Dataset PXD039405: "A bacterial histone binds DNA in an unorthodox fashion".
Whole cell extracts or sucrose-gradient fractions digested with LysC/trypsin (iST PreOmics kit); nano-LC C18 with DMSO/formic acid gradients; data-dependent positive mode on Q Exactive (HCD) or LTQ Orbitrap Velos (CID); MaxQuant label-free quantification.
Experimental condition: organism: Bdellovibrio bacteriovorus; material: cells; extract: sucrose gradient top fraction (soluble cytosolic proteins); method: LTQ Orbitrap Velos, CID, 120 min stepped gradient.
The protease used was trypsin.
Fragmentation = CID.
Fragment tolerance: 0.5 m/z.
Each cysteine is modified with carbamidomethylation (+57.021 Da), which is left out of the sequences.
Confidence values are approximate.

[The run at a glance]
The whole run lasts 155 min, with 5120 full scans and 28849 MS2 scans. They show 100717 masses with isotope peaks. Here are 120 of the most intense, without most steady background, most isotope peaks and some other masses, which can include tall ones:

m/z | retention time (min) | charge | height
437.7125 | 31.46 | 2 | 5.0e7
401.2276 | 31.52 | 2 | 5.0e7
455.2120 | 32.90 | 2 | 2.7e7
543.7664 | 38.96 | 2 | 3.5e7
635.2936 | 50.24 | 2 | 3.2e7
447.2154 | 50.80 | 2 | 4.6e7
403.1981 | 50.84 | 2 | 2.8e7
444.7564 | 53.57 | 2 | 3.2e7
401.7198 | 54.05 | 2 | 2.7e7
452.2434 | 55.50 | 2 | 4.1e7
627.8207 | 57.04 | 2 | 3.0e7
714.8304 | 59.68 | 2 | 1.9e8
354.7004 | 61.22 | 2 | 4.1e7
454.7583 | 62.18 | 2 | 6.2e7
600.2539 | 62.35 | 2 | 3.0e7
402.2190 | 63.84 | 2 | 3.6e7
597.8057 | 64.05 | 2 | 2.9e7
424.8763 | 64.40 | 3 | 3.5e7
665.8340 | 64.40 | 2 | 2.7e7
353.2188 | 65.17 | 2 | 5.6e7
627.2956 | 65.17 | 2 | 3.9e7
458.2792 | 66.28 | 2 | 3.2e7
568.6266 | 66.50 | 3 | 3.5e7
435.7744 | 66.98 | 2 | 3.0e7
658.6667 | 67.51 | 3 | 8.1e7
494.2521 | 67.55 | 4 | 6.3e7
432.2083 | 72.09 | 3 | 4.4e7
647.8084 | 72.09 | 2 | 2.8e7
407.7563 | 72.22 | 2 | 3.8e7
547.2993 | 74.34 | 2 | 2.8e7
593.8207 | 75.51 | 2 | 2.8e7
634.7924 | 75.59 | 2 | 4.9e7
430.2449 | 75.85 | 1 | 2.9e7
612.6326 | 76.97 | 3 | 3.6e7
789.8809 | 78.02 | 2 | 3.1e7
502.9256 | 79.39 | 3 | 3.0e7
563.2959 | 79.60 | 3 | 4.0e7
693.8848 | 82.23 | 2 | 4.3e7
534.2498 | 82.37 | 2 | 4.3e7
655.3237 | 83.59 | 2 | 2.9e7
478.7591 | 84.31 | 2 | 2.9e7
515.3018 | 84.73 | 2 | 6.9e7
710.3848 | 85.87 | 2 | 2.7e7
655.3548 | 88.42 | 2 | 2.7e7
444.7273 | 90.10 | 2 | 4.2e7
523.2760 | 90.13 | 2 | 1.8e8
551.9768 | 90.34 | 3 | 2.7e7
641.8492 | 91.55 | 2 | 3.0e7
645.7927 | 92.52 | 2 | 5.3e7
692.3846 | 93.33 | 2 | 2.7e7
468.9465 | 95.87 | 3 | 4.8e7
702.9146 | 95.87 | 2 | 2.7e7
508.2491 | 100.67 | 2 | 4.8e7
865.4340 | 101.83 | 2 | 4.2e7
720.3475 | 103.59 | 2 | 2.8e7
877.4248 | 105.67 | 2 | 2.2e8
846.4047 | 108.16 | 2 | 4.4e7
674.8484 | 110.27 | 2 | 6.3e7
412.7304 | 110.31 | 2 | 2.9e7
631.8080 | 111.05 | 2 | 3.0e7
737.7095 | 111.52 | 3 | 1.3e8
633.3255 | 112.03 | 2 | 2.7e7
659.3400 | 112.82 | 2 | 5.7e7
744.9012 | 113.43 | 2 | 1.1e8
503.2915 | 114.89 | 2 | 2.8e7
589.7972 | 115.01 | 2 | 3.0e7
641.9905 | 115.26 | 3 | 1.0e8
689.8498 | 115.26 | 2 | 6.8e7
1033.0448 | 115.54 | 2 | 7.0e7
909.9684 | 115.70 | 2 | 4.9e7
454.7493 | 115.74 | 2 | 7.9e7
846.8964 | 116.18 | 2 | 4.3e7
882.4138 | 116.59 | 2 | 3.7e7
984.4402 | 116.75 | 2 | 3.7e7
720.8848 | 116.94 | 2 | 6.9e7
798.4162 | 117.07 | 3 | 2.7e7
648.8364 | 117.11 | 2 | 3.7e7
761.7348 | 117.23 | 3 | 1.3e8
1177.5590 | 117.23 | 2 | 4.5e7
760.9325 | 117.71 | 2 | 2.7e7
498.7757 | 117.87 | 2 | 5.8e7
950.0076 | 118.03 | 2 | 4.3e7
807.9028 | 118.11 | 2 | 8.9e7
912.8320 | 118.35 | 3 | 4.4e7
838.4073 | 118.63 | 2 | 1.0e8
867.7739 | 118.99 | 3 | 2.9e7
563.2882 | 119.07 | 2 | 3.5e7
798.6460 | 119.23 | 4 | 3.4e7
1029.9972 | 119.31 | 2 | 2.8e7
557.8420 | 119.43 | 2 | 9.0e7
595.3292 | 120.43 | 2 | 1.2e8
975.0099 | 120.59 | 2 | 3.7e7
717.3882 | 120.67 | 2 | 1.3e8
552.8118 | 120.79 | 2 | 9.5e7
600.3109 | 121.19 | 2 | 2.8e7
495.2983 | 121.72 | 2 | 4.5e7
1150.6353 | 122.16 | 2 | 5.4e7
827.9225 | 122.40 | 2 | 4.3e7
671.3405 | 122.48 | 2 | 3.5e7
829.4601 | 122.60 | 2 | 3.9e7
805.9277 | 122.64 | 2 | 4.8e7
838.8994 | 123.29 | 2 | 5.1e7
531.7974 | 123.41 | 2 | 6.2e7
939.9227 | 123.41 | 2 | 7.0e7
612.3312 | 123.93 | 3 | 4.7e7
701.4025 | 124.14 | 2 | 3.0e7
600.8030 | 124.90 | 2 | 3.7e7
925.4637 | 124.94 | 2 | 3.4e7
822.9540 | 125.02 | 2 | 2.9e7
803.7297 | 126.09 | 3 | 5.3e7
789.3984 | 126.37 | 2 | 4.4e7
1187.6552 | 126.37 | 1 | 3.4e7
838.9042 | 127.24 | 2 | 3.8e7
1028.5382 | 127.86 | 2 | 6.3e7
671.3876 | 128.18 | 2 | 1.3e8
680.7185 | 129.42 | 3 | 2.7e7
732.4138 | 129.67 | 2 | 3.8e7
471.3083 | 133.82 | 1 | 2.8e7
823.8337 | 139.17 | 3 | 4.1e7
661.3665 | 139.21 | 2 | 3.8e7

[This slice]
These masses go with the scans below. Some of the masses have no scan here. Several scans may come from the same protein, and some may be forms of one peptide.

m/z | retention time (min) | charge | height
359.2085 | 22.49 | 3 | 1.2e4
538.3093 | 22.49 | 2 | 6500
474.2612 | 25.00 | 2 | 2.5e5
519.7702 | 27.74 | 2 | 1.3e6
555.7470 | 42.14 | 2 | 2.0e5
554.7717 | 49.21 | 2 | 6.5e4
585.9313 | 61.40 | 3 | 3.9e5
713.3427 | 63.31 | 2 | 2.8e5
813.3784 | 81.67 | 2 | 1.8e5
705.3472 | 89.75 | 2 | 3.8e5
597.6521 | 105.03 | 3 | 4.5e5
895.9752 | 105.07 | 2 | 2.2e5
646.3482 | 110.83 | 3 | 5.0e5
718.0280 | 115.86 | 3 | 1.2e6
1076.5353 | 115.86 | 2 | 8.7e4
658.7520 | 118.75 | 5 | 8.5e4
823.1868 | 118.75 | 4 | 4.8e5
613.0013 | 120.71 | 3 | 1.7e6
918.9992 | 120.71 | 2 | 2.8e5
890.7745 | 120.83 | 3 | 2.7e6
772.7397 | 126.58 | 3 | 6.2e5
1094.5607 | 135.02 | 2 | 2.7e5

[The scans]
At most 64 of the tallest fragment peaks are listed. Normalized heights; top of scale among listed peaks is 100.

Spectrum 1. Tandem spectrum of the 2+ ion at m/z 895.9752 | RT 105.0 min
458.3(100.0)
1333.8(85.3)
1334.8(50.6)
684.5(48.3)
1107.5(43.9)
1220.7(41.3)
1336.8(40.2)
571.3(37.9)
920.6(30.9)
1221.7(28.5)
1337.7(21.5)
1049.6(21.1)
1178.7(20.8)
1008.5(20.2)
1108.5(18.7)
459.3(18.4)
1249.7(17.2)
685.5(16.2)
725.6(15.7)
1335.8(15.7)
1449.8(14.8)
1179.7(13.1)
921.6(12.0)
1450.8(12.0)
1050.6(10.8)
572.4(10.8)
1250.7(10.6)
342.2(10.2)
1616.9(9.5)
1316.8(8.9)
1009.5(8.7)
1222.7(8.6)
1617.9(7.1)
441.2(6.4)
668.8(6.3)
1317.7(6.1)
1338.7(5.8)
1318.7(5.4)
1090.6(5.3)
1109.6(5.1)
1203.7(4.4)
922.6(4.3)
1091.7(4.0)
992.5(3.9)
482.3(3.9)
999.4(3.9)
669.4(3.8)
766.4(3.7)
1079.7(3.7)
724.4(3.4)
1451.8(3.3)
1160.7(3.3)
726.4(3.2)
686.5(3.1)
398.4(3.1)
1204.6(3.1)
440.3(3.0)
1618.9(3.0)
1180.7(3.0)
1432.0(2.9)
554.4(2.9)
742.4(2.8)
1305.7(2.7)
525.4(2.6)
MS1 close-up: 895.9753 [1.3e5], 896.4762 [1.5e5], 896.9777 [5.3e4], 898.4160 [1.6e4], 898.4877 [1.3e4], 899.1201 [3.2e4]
Interpreted peaks: y4 (458.3), y5 +I (571.3), y6 +I (684.5), y8 +HV (920.6), y9 +E (1049.6), y10 +E (1178.7), y11 +A (1249.7), y12 +S (1336.8), y12 2+ (668.8), y13 +L (1449.8), y13 2+ (725.6), b3 +NNI (342.2), b7 (742.4), b9 +EH (1008.5), b10 +V (1107.5), b11 +I (1220.7), b12 +I (1333.8), b15 +PAD (1616.9), y4-H2O (440.3), y4-NH3 (441.2), y10-H2O (1160.7), b7-H2O (724.4), b10-NH3 (1090.6), b11-NH3 (1203.7), b12-NH3 (1316.8), a10 (1079.7), a12 (1305.7), y4 isotope (459.3), y5 isotope (572.4), y6 isotope (685.5), y8 isotope (921.6), b9 isotope (1009.5), y9 isotope (1050.6), b10-NH3 isotope (1091.7), b10 isotope (1108.5), y10 isotope (1179.7), b11-NH3 isotope (1204.6), b11 isotope (1221.7), y11 isotope (1250.7), b12-NH3 isotope (1317.7), b12 isotope (1334.8), y12 isotope (1337.7), y13 isotope (1450.8), b15 isotope (1617.9)
Putative peptide: NNILSAEEHVIIPADR 0.99
From: Fused isobutyryl-CoA mutase (icmF, Q6MLZ8)

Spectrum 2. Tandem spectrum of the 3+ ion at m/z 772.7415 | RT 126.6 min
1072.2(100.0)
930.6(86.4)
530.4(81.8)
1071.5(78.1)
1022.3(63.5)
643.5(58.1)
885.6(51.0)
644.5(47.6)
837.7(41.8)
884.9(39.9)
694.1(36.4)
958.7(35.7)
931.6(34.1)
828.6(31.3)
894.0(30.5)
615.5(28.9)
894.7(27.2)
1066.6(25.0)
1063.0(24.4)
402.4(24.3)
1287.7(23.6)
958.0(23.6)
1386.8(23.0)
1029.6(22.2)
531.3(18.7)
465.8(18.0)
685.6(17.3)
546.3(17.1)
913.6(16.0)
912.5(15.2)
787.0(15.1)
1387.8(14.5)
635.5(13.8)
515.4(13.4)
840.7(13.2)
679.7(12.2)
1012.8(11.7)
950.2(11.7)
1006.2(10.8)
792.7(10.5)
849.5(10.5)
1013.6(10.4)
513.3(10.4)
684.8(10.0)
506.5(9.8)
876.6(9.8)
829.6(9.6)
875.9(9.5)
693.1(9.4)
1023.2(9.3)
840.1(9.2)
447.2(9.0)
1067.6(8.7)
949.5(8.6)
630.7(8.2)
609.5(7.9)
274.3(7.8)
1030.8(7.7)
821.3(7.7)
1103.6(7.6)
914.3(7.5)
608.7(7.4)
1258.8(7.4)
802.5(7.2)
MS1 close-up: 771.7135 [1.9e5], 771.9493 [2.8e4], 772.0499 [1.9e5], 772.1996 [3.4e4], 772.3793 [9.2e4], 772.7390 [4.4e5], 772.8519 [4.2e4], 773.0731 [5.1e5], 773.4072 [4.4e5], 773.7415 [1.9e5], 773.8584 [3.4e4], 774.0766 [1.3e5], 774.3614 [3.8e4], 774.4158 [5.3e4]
Interpreted peaks: y2 +VR (274.3), y3 +Q (402.4), y4 +Q (530.4), y5 +L (643.5), y7 +WT (930.6), y7 2+ (465.8), y8 +V (1029.6), y8 2+ (515.4), b9 (1103.6), b10 2+ +L (608.7), b11 +A (1287.7), b12 +V (1386.8), b12 2+ (694.1), b13 2+ +W (787.0), b14 2+ +T (837.7), b15 2+ +L (894.0), b16 2+ +Q (958.0), b17 2+ +Q (1022.3), b18 2+ +V (1071.5), y4-NH3 (513.3), y7-H2O (912.5), y7-NH3 (913.6), y15-H2O 2+ (914.3), b11-H2O 2+ (635.5), b14-H2O 2+ (828.6), y4 isotope (531.3), y7 isotope (931.6), y8 isotope (1030.8), b12 isotope (1387.8)
Putative peptide: KLTESEWNDLAVWTLQQVR 0.99
From: Fused isobutyryl-CoA mutase (icmF, Q6MLZ8)

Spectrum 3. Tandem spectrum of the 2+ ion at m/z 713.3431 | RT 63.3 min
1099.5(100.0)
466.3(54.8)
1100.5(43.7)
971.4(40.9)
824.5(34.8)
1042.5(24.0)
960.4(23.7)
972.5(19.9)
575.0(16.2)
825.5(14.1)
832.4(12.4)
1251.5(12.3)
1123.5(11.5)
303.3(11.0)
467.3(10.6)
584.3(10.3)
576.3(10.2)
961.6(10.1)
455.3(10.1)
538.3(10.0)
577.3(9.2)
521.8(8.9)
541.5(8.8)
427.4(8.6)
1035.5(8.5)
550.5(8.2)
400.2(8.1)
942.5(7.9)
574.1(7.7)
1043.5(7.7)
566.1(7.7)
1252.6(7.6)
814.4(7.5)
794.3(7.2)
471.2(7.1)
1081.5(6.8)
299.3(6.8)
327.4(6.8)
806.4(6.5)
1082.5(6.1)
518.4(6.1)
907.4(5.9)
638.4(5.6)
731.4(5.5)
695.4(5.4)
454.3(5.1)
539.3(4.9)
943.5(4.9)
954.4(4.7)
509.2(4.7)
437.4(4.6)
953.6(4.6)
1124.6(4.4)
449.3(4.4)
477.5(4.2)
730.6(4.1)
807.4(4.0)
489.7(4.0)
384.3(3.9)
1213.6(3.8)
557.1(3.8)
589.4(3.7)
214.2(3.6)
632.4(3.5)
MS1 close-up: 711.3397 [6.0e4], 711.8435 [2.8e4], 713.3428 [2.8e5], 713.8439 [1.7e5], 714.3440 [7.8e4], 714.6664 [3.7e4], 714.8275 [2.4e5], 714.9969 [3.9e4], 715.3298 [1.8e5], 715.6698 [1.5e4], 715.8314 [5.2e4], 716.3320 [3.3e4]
Interpreted peaks: y2 +QR (303.3), y3 +Y (466.3), y5 +TQ (695.4), y6 +E (824.5), y7 +M[Oxidation] (971.4), y8 +A (1042.5), y8 2+ (521.8), y9 +G (1099.5), y9 2+ (550.5), b3 +GGV (214.2), b4 +L (327.4), b5 +G (384.3), b6 +A (455.3), b8 +M[Oxidation]E (731.4), b9 +T (832.4), b10 +Q (960.4), b11 +Y (1123.5), b12 +Q (1251.5), y4-H2O (576.3), y6-H2O (806.4), y7-NH3 (954.4), y9-H2O (1081.5), y9-H2O 2+ (541.5), b6-H2O (437.4), b7-H2O (584.3), b9-H2O (814.4), b10-H2O (942.5), a4 (299.3), y3 isotope (467.3), y6 isotope (825.5), b10 isotope (961.6), y7 isotope (972.5), y8 isotope (1043.5), y9 isotope (1100.5), b11 isotope (1124.6), b12 isotope (1252.6)
Putative peptide: GGVLGAM[Oxidation]ETQYQR 0.99
From: Fused isobutyryl-CoA mutase (icmF, Q6MLZ8)

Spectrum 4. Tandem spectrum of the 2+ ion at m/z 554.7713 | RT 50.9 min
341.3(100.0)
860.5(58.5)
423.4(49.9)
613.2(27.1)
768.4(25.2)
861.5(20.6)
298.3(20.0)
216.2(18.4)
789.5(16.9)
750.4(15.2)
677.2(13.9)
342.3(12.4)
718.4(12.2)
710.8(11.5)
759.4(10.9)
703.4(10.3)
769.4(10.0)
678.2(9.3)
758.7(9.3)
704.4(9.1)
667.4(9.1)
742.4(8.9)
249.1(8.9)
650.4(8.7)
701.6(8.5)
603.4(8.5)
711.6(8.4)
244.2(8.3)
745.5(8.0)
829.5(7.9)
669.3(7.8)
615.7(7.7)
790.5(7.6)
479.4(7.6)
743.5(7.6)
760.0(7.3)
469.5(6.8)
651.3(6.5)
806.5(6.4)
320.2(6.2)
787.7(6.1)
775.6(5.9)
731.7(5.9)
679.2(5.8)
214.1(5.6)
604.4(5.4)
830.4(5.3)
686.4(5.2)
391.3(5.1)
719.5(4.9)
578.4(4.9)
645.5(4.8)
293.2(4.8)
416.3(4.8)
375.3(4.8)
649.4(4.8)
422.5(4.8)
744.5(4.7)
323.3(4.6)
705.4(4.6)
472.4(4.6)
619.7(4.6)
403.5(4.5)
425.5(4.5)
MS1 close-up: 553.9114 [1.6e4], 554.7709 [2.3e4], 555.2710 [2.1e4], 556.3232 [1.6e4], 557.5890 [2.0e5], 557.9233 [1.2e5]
Interpreted peaks: y2 +PK (244.2), y3 +P (341.3), y5 +YV (603.4), y6 +D (718.4), y7 +A (789.5), y8 +A (860.5), b2 +TM[Oxidation] (249.1), b3 +A (320.2), b4 +A (391.3), b6 +DY (669.3), b7 +V (768.4), y3-H2O (323.3), b7-H2O (750.4), y6 isotope (719.5), b7 isotope (769.4), y7 isotope (790.5), y8 isotope (861.5)
Putative peptide: TM[Oxidation]AADYVPPK 0.99
From: Fused isobutyryl-CoA mutase (icmF, Q6MLZ8)

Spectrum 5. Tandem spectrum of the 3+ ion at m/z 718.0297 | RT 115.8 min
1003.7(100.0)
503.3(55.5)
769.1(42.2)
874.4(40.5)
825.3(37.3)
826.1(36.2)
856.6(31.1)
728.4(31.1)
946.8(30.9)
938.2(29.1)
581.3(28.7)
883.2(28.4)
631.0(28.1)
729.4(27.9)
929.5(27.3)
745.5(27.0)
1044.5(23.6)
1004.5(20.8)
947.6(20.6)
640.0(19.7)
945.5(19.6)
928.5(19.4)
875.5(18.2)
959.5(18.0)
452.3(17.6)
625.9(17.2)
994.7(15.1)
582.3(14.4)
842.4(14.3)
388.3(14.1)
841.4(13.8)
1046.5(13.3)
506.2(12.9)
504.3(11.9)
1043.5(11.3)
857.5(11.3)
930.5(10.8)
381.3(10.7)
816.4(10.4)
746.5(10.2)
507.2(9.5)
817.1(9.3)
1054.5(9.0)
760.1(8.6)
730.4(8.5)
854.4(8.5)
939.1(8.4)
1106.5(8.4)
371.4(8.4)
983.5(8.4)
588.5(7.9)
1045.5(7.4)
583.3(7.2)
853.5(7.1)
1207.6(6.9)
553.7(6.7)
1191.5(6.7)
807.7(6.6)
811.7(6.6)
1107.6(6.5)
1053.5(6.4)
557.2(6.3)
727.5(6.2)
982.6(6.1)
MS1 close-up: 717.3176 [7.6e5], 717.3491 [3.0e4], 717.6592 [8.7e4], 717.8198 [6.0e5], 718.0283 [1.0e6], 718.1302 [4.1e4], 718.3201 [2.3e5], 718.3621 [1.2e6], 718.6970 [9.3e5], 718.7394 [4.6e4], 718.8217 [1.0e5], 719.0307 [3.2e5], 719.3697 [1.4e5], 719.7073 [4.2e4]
Interpreted peaks: y3 +QLK (388.3), y4 +D (503.3), y6 +EL (745.5), y7 +E (874.4), y8 +A (945.5), y9 +T (1046.5), b9 (959.5), b10 +F (1106.5), b10 2+ (553.7), b11 +T (1207.6), b12 2+ +A (640.0), b14 2+ +EE (769.1), b15 2+ +L (825.3), b16 2+ +D (883.2), b17 2+ +Q (946.8), b18 2+ +L (1003.7), y6-H2O (727.5), y6-NH3 (728.4), y8-NH3 (928.5), y10-H2O 2+ (588.5), b12-H2O 2+ (631.0), b14-H2O 2+ (760.1), b15-H2O 2+ (816.4), b17-H2O 2+ (938.2), b18-H2O 2+ (994.7), y4 isotope (504.3), y6 isotope (746.5), y7 isotope (875.5), b10 isotope (1107.6)
Putative peptide: KVEADLSSEFTAEELDQLK 0.99
From: Fused isobutyryl-CoA mutase (icmF, Q6MLZ8)

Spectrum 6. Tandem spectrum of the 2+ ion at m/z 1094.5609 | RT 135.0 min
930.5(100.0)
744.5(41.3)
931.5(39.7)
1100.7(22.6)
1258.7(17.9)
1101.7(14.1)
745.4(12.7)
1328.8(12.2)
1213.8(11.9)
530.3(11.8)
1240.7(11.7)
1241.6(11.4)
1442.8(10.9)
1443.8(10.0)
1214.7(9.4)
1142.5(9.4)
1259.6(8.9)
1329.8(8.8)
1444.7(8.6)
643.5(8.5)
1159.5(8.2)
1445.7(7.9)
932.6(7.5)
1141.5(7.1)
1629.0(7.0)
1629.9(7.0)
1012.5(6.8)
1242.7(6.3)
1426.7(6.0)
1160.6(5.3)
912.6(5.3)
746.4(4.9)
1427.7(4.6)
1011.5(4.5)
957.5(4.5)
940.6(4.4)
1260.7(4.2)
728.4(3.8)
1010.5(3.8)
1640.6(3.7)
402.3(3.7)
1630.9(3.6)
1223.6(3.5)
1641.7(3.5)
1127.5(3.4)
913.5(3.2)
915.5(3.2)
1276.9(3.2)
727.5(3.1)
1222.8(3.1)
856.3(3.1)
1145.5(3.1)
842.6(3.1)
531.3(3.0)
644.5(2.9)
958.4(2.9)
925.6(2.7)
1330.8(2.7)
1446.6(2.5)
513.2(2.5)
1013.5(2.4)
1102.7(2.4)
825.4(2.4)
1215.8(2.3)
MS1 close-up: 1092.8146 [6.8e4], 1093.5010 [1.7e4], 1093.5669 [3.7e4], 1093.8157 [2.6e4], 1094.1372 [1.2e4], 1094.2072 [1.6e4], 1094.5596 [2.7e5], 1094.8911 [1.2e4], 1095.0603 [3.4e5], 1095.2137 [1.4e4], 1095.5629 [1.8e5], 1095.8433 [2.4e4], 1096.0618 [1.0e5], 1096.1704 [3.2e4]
Against scan 2, the neutral mass is about 128.10 Da lighter. The peaks in common include scan 2's y3, y4, y5 and y7. Shifted by that mass: that scan's b11 to 1159.5 (b10 here), b12 to 1258.7 (b11 here).
Interpreted peaks: y3 +QVR (402.3), y4 +Q (530.3), y5 +L (643.5), y6 +T (744.5), y7 +W (930.5), y9 +AV (1100.7), y10 +L (1213.8), y11 +D (1328.8), y12 +N (1442.8), y13 +W (1629.0), b10 (1159.5), b11 +V (1258.7), b12 +W (1444.7), y4-NH3 (513.2), y6-NH3 (727.5), y7-H2O (912.6), y8-H2O (1011.5), y8-NH3 (1012.5), b6-H2O (728.4), b8-H2O (957.5), b10-H2O (1141.5), b10-NH3 (1142.5), b11-H2O (1240.7), b12-H2O (1426.7), y4 isotope (531.3), y5 isotope (644.5), y6 isotope (745.4), y7 isotope (931.5), y8-NH3 isotope (1013.5), y9 isotope (1101.7), b10 isotope (1160.6), y10 isotope (1214.7), b11 isotope (1259.6), y11 isotope (1329.8), y12 isotope (1443.8), b12 isotope (1445.7), y13 isotope (1629.9)
Putative peptide: LTESEWNDLAVWTLQQVR 0.99
From: Fused isobutyryl-CoA mutase (icmF, Q6MLZ8)

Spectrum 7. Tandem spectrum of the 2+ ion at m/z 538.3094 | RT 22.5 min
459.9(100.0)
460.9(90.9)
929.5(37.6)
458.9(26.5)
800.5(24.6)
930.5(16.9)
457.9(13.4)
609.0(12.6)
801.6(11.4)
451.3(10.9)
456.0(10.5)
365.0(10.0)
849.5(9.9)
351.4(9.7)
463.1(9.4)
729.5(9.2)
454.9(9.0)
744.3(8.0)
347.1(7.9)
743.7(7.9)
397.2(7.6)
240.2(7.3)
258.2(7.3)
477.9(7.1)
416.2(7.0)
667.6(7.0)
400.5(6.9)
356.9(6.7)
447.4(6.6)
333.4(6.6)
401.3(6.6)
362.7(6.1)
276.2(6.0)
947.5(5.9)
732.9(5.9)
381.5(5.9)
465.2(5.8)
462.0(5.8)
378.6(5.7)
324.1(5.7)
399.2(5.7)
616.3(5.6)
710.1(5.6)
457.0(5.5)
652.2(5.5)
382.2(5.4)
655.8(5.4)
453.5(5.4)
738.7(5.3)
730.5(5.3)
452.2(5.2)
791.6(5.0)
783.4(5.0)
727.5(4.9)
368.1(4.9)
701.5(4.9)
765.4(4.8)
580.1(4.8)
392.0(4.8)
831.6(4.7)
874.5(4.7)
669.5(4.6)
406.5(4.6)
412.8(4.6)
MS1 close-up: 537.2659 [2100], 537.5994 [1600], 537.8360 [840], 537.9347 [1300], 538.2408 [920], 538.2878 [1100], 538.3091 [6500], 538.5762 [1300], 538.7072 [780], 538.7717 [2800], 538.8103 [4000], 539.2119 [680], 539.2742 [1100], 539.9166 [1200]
Interpreted peaks: y2 +EK (276.2), y3 +A (347.1), y8 (947.5), b5 (616.3), b6 +L (729.5), b7 +A (800.5), b8 +E (929.5), b7-NH3 (783.4), b6 isotope (730.5), b7 isotope (801.6)
Putative peptide: KRTETLAEK 0.99
From: Fused isobutyryl-CoA mutase (icmF, Q6MLZ8)

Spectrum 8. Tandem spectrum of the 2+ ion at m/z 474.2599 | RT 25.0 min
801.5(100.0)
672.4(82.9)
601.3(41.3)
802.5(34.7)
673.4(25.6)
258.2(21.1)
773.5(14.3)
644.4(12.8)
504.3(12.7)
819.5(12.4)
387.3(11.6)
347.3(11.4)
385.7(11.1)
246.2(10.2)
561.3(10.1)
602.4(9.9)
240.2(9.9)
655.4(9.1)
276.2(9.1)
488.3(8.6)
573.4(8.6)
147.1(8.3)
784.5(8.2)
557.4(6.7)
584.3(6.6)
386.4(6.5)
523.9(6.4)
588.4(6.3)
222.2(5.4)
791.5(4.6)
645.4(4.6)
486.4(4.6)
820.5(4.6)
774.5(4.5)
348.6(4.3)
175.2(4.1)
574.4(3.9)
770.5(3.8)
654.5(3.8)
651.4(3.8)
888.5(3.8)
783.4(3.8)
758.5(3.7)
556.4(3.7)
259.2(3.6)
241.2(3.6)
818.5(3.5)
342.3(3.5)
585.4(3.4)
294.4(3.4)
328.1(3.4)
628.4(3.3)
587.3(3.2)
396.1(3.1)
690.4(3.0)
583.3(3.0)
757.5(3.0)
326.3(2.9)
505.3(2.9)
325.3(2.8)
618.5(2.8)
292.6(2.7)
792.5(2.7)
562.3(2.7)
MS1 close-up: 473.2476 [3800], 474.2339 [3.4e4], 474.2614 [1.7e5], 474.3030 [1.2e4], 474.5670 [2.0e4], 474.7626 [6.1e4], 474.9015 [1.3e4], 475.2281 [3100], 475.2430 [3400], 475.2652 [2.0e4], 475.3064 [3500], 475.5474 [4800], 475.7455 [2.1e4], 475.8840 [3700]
Relative to scan 7, this peptide measures about 128.10 Da lighter. Recurring here: that scan's y2 and y3. Shifted by that mass: scan 7's b5 to 488.3 (b4 here), b6 to 601.3 (b5 here), b7 to 672.4 (b6 here), b8 to 801.5 (b7 here).
Interpreted peaks: y1 +K (147.1), y2 +E (276.2), y3 +A (347.3), y5 +TL (561.3), y6 +E (690.4), y7 +T (791.5), b2 +RT (258.2), b3 +E (387.3), b4 +T (488.3), b5 +L (601.3), b6 +A (672.4), b7 +E (801.5), b2-H2O (240.2), b5-H2O (583.3), b5-NH3 (584.3), b6-H2O (654.5), b6-NH3 (655.4), b7-H2O (783.4), b7-NH3 (784.5), a5 (573.4), a6 (644.4), y7-H2O or a7 (773.5), y5 isotope (562.3), b5-NH3 isotope (585.4), b5 isotope (602.4), y7 isotope (792.5), b7 isotope (802.5)
Putative peptide: RTETLAEK 0.99
From: Fused isobutyryl-CoA mutase (icmF, Q6MLZ8)

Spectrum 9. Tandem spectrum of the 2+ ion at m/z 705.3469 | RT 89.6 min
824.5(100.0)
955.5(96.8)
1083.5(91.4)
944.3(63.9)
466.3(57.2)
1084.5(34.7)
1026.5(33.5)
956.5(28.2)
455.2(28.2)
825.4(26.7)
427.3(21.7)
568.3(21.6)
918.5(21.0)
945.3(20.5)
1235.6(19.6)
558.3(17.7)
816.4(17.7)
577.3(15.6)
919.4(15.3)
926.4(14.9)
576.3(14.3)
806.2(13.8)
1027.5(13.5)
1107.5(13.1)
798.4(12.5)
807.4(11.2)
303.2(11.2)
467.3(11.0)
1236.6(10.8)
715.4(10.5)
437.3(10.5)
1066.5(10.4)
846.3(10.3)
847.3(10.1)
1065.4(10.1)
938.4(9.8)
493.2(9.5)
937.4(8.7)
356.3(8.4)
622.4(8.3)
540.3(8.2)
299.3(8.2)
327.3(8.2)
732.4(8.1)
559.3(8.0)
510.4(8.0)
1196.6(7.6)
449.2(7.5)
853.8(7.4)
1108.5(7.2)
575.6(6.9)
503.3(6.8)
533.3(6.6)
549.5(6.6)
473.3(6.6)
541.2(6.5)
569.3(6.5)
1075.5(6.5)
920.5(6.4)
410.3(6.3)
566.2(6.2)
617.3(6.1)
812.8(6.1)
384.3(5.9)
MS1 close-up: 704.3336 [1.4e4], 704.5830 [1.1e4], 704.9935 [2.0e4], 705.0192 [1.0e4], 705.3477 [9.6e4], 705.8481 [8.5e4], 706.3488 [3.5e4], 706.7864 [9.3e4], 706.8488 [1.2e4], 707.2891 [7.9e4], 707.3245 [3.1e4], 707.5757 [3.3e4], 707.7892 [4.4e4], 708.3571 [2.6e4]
Against scan 3, this peptide measures about 15.99 Da lighter. Recurring here: that scan's b4, b5, b6, y2, y3 and y6. Shifted by that mass: scan 3's b8 to 715.4, b9 to 816.4, b10 to 944.3, b11 to 1107.5, b12 to 1235.6.
Interpreted peaks: y2 +QR (303.2), y3 +Y (466.3), y6 +ETQ (824.5), y7 +M (955.5), y8 +A (1026.5), y9 +G (1083.5), y10 +L (1196.6), b4 (327.3), b5 +G (384.3), b6 +A (455.2), b8 +ME (715.4), b9 +T (816.4), b10 +Q (944.3), b11 +Y (1107.5), b12 +Q (1235.6), y3-NH3 (449.2), y4-H2O (576.3), y4-NH3 (577.3), y7-H2O (937.4), y7-NH3 (938.4), y9-H2O (1065.4), y9-NH3 (1066.5), y9-H2O 2+ (533.3), b6-H2O (437.3), b7-H2O (568.3), b9-H2O (798.4), b10-H2O (926.4), a4 (299.3), a5 (356.3), a7 (558.3), y3 isotope (467.3), y6 isotope (825.4), b10 isotope (945.3), y7 isotope (956.5), y8 isotope (1027.5), y9 isotope (1084.5), b11 isotope (1108.5), b12 isotope (1236.6)
Putative peptide: GGVLGAMETQYQR 0.99
From: Fused isobutyryl-CoA mutase (icmF, Q6MLZ8)

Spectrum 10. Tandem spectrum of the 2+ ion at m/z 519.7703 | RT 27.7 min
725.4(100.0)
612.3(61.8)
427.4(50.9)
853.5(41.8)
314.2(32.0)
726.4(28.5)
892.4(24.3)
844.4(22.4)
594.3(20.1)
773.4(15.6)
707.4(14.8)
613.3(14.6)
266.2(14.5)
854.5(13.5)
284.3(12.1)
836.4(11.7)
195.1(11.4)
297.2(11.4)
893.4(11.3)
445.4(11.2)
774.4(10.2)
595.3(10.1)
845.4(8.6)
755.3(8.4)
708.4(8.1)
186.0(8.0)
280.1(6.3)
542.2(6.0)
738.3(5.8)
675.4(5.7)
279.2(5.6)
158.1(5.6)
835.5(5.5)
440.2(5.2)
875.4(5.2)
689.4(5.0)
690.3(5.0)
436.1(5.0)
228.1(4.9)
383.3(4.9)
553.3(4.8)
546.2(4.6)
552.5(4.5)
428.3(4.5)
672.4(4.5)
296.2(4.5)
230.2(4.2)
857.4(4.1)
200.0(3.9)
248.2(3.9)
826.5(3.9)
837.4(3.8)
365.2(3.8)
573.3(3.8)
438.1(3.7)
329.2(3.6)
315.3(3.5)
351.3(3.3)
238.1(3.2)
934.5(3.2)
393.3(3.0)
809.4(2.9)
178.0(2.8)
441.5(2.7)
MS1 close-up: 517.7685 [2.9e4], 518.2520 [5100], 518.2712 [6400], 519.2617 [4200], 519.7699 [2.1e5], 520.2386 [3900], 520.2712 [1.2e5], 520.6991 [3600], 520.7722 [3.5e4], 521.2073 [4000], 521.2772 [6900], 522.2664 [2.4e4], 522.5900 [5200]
Interpreted peaks: y2 +HK (284.3), y3 +V (383.3), y5 +DN (612.3), y6 +L (725.4), y7 +Q (853.5), b2 +NA (186.0), b3 +Q (314.2), b5 +LD (542.2), b7 +NV (755.3), b8 +H (892.4), y2-H2O (266.2), y3-H2O (365.2), y5-H2O (594.3), y6-H2O (707.4), y7-H2O (835.5), y7-NH3 (836.4), b3-H2O (296.2), b3-NH3 (297.2), b7-NH3 (738.3), b8-NH3 (875.4), a2 (158.1), y7 2+ or b4 (427.4), y5 isotope (613.3), y6 isotope (726.4), y7-NH3 isotope (837.4), y7 isotope (854.5), b8 isotope (893.4)
Putative peptide: NAQLDNVHK 0.99
From: Fused isobutyryl-CoA mutase (icmF, Q6MLZ8)

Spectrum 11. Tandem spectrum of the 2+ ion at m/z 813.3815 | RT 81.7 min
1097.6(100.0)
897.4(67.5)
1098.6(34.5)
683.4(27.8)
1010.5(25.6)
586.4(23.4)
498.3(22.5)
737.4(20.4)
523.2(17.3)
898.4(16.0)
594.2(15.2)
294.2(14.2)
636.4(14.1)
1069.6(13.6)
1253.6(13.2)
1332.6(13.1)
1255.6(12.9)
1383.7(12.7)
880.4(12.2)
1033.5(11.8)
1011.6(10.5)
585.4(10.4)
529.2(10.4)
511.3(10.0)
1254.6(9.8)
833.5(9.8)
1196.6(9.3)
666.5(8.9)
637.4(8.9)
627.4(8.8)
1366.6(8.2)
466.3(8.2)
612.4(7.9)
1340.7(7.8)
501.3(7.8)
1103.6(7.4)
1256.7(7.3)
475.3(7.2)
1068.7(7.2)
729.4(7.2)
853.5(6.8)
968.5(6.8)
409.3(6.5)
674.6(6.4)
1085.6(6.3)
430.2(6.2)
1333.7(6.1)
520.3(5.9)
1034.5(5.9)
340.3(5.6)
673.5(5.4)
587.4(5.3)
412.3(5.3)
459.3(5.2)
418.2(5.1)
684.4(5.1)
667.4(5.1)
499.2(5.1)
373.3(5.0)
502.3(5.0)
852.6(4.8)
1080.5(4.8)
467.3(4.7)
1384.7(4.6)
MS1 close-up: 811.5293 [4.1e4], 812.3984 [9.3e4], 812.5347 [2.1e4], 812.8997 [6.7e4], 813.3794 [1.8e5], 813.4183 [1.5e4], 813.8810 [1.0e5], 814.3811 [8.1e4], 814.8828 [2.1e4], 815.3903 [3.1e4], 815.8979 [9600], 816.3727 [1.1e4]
Interpreted peaks: y2 +M[Oxidation]K (294.2), y3 +D (409.3), y4 +N (523.2), y5 +L (636.4), y6 +T (737.4), y7 +C (897.4), y8 +I (1010.5), y9 +S (1097.6), y10 +V (1196.6), y11 +G (1253.6), y11 2+ (627.4), y12 +S (1340.7), b4 (373.3), b5 +G (430.2), b6 +V (529.2), b8 +SI (729.4), b11 +CTL (1103.6), b13 +ND (1332.6), y7-NH3 (880.4), y9-NH3 (1080.5), b5-H2O (412.3), b6-H2O (511.3), b11-H2O (1085.6), a6 (501.3), y7 isotope (898.4), y8 isotope (1011.6), y9 isotope (1098.6), y11 isotope (1254.6), b13 isotope (1333.7)
Putative peptide: VGESGVSICTLNDM[Oxidation]K 0.99
From: Fused isobutyryl-CoA mutase (icmF, Q6MLZ8)

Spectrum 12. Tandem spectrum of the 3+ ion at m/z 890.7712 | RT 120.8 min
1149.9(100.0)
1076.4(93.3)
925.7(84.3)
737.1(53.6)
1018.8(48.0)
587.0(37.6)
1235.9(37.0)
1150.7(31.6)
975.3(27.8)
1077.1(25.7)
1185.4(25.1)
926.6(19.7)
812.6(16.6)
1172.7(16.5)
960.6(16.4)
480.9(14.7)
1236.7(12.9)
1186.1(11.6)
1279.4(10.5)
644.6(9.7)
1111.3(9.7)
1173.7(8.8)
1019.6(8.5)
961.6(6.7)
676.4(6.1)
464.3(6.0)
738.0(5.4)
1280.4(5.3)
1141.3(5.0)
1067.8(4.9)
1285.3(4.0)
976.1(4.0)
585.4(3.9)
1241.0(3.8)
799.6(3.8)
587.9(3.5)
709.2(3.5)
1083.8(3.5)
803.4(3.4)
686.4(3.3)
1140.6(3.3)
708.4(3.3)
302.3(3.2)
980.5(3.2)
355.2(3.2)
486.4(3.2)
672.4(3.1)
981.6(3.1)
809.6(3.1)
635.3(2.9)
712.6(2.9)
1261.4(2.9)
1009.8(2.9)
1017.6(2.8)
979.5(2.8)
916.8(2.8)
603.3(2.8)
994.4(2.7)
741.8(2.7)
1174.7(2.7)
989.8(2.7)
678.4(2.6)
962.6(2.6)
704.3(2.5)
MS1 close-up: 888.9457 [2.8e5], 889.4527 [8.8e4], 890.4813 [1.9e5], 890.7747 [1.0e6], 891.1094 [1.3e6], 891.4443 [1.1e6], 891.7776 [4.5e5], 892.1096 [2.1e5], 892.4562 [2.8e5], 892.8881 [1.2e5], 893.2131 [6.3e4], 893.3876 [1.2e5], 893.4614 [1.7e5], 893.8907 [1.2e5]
Interpreted peaks: y4 (464.3), y6 +PD (676.4), y8 +QR (960.6), y8 2+ (480.9), y10 +PD (1172.7), y10 2+ (587.0), y12 2+ +QD (708.4), y13 2+ +G (737.1), y16 2+ +TLY (925.7), y17 2+ +V (975.3), y18 2+ +S (1018.8), y19 2+ +D (1076.4), y20 2+ +F (1149.9), y21 2+ +A (1185.4), y22 2+ +T (1235.9), y23 2+ +S (1279.4), b3 +LST (302.3), b6 +AFD (635.3), b4-H2O (355.2), b7-H2O (704.3), b8-H2O (803.4), b10-H2O (1017.6), y11 2+ or y17-H2O 3+ (644.6), y8 isotope (961.6), y10 isotope (1173.7)
Putative peptide: LSTAFDSVTLYGQDPDQRPDIFGK 0.99
From: Fused isobutyryl-CoA mutase (icmF, Q6MLZ8)

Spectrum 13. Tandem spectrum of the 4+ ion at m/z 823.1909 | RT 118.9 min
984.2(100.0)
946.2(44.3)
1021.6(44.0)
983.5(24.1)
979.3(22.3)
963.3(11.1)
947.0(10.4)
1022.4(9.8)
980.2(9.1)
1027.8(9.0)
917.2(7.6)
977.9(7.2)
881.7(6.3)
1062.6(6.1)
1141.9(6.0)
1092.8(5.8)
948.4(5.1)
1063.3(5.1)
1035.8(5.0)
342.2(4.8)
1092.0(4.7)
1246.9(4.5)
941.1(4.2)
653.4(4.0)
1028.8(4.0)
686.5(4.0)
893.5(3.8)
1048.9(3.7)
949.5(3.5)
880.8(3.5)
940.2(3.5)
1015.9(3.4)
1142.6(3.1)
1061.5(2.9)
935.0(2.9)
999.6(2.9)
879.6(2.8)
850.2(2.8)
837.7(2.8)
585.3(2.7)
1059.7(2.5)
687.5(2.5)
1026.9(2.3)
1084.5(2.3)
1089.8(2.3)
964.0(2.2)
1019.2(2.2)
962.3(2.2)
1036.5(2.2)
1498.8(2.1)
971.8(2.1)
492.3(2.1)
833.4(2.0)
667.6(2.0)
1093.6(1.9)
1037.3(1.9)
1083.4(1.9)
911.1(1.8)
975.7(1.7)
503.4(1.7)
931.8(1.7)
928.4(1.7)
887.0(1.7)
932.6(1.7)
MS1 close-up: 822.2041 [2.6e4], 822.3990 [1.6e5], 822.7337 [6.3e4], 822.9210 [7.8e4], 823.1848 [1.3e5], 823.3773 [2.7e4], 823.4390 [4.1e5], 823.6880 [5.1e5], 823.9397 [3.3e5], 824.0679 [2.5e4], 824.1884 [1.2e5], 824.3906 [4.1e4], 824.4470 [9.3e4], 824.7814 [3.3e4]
Interpreted peaks: y5 (585.3), y6 +T (686.5), y9 +AEI (999.6), y14 2+ (837.7), y17 2+ +PAD (979.3), y18 2+ +I (1035.8), y19 2+ +I (1092.0), y20 2+ +V (1141.9), y25 3+ (946.2), y26 3+ +L (983.5), y27 3+ +I (1021.6), b3 +NNI (342.2)
Putative peptide: NNILSAEEHVIIPADRQNYLAEITSTIHK 0.99
From: Fused isobutyryl-CoA mutase (icmF, Q6MLZ8)

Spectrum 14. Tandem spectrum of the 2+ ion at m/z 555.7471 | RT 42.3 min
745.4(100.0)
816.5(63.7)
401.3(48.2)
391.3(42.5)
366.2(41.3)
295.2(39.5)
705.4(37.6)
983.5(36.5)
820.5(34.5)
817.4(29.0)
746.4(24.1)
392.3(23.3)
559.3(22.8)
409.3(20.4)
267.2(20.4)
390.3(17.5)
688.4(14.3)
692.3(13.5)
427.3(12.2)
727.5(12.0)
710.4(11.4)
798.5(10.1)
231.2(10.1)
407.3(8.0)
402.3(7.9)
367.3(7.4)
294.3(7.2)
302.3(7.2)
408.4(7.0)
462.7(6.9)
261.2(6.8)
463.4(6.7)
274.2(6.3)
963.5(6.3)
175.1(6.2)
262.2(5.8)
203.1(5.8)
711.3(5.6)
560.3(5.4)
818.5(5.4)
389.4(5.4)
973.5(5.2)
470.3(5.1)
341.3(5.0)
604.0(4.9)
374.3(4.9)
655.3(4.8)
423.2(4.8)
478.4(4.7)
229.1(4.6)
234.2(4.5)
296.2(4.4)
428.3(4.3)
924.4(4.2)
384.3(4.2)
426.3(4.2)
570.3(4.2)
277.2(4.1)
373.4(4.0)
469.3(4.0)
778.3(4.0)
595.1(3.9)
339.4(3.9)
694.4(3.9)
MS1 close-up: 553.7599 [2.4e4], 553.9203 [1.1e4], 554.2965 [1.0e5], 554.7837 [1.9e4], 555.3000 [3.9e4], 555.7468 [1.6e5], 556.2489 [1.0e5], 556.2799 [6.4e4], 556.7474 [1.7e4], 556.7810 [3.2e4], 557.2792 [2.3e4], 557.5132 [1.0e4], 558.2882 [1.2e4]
Interpreted peaks: y1 +R (175.1), y3 +PE (401.3), y5 +GT (559.3), y6 +E (688.4), y7 +G (745.4), y7 2+ (373.4), y8 +A (816.5), y9 +F (963.5), b2 +M[Oxidation]F (295.2), b3 +A (366.2), b4 +G (423.2), b7 +EGT (710.4), y3-NH3 (384.3), y7-H2O (727.5), y8-H2O (798.5), b2-H2O (277.2), b7-H2O (692.3), a2 (267.2), b3 isotope (367.3), y3 isotope (402.3), y5 isotope (560.3), b7 isotope (711.3), y7 isotope (746.4), y8 isotope (817.4)
Putative peptide: M[Oxidation]FAGEGTPER 0.99
From: Fused isobutyryl-CoA mutase (icmF, Q6MLZ8)

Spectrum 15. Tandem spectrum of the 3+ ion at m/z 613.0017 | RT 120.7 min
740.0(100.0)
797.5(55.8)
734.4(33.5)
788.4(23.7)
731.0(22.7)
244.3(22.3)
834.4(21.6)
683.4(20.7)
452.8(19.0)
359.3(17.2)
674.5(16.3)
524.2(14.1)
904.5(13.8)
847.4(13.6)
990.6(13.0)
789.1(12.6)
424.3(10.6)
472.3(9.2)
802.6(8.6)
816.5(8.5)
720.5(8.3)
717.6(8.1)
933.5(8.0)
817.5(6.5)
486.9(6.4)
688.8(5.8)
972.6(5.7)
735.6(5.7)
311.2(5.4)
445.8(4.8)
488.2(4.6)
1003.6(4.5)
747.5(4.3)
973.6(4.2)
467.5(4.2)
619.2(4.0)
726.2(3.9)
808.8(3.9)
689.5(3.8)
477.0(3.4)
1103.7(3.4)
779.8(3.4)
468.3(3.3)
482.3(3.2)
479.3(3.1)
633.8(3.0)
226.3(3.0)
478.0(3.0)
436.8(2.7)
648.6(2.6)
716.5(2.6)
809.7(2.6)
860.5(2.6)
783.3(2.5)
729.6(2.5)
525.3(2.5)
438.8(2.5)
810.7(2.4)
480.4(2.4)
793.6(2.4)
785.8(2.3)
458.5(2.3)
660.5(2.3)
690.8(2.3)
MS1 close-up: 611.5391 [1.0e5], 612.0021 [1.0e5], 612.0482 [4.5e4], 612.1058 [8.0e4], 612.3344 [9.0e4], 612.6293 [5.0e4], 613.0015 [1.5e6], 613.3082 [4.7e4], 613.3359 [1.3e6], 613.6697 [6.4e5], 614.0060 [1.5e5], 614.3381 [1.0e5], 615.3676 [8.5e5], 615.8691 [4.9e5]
Interpreted peaks: y2 +PK (244.3), y3 +D (359.3), y4 +I (472.3), y6 +TF (720.5), y7 +N (834.4), y8 +V (933.5), y8 2+ (467.5), y9 +G (990.6), y10 +I (1103.7), b5 (524.2), b6 2+ +P (311.2), b7 +I (734.4), b8 +I (847.4), b8 2+ (424.3), b9 +G (904.5), b9 2+ (452.8), b10 +V (1003.6), b13 2+ +NTF (683.4), b14 2+ +I (740.0), b15 2+ +D (797.5), y7-H2O (816.5), b13-H2O 2+ (674.5), b14-H2O 2+ (731.0), b15-H2O 2+ (788.4), b5 isotope (525.3)
Putative peptide: HDGTLPIIGVNTFIDPK 0.99
From: Fused isobutyryl-CoA mutase (icmF, Q6MLZ8)

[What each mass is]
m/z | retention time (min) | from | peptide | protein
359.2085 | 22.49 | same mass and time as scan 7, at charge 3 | KRTETLAEK | icmF
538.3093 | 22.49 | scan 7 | KRTETLAEK | icmF
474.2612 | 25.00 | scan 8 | RTETLAEK | icmF
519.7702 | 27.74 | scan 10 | NAQLDNVHK | icmF
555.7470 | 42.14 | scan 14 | M[Oxidation]FAGEGTPER | icmF
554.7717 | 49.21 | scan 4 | TM[Oxidation]AADYVPPK | icmF
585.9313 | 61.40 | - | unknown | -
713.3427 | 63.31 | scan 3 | GGVLGAM[Oxidation]ETQYQR | icmF
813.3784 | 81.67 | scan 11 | VGESGVSICTLNDM[Oxidation]K | icmF
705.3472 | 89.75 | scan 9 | GGVLGAMETQYQR | icmF
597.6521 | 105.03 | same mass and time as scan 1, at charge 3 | NNILSAEEHVIIPADR | icmF
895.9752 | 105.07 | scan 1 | NNILSAEEHVIIPADR | icmF
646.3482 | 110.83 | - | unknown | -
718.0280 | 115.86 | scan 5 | KVEADLSSEFTAEELDQLK | icmF
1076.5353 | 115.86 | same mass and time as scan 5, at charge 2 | KVEADLSSEFTAEELDQLK | icmF
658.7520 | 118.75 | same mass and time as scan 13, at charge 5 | NNILSAEEHVIIPADRQNYLAEITSTIHK | icmF
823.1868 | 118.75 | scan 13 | NNILSAEEHVIIPADRQNYLAEITSTIHK | icmF
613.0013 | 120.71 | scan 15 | HDGTLPIIGVNTFIDPK | icmF
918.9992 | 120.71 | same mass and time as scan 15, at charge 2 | HDGTLPIIGVNTFIDPK | icmF
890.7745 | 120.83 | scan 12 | LSTAFDSVTLYGQDPDQRPDIFGK | icmF
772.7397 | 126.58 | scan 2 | KLTESEWNDLAVWTLQQVR | icmF
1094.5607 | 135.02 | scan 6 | LTESEWNDLAVWTLQQVR | icmF

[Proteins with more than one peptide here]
- Scans 1, 2, 3, 4, 5, 6, 7, 8, 9, 10, 11, 12, 13, 14 and 15: 14 peptides of Fused isobutyryl-CoA mutase (icmF, Q6MLZ8). These scans cover residues 417-445, 448-456, 479-497, 580-589, 606-644, 693-711, 949-961, 976-1002 and 1014-1022 of its 1079 residues.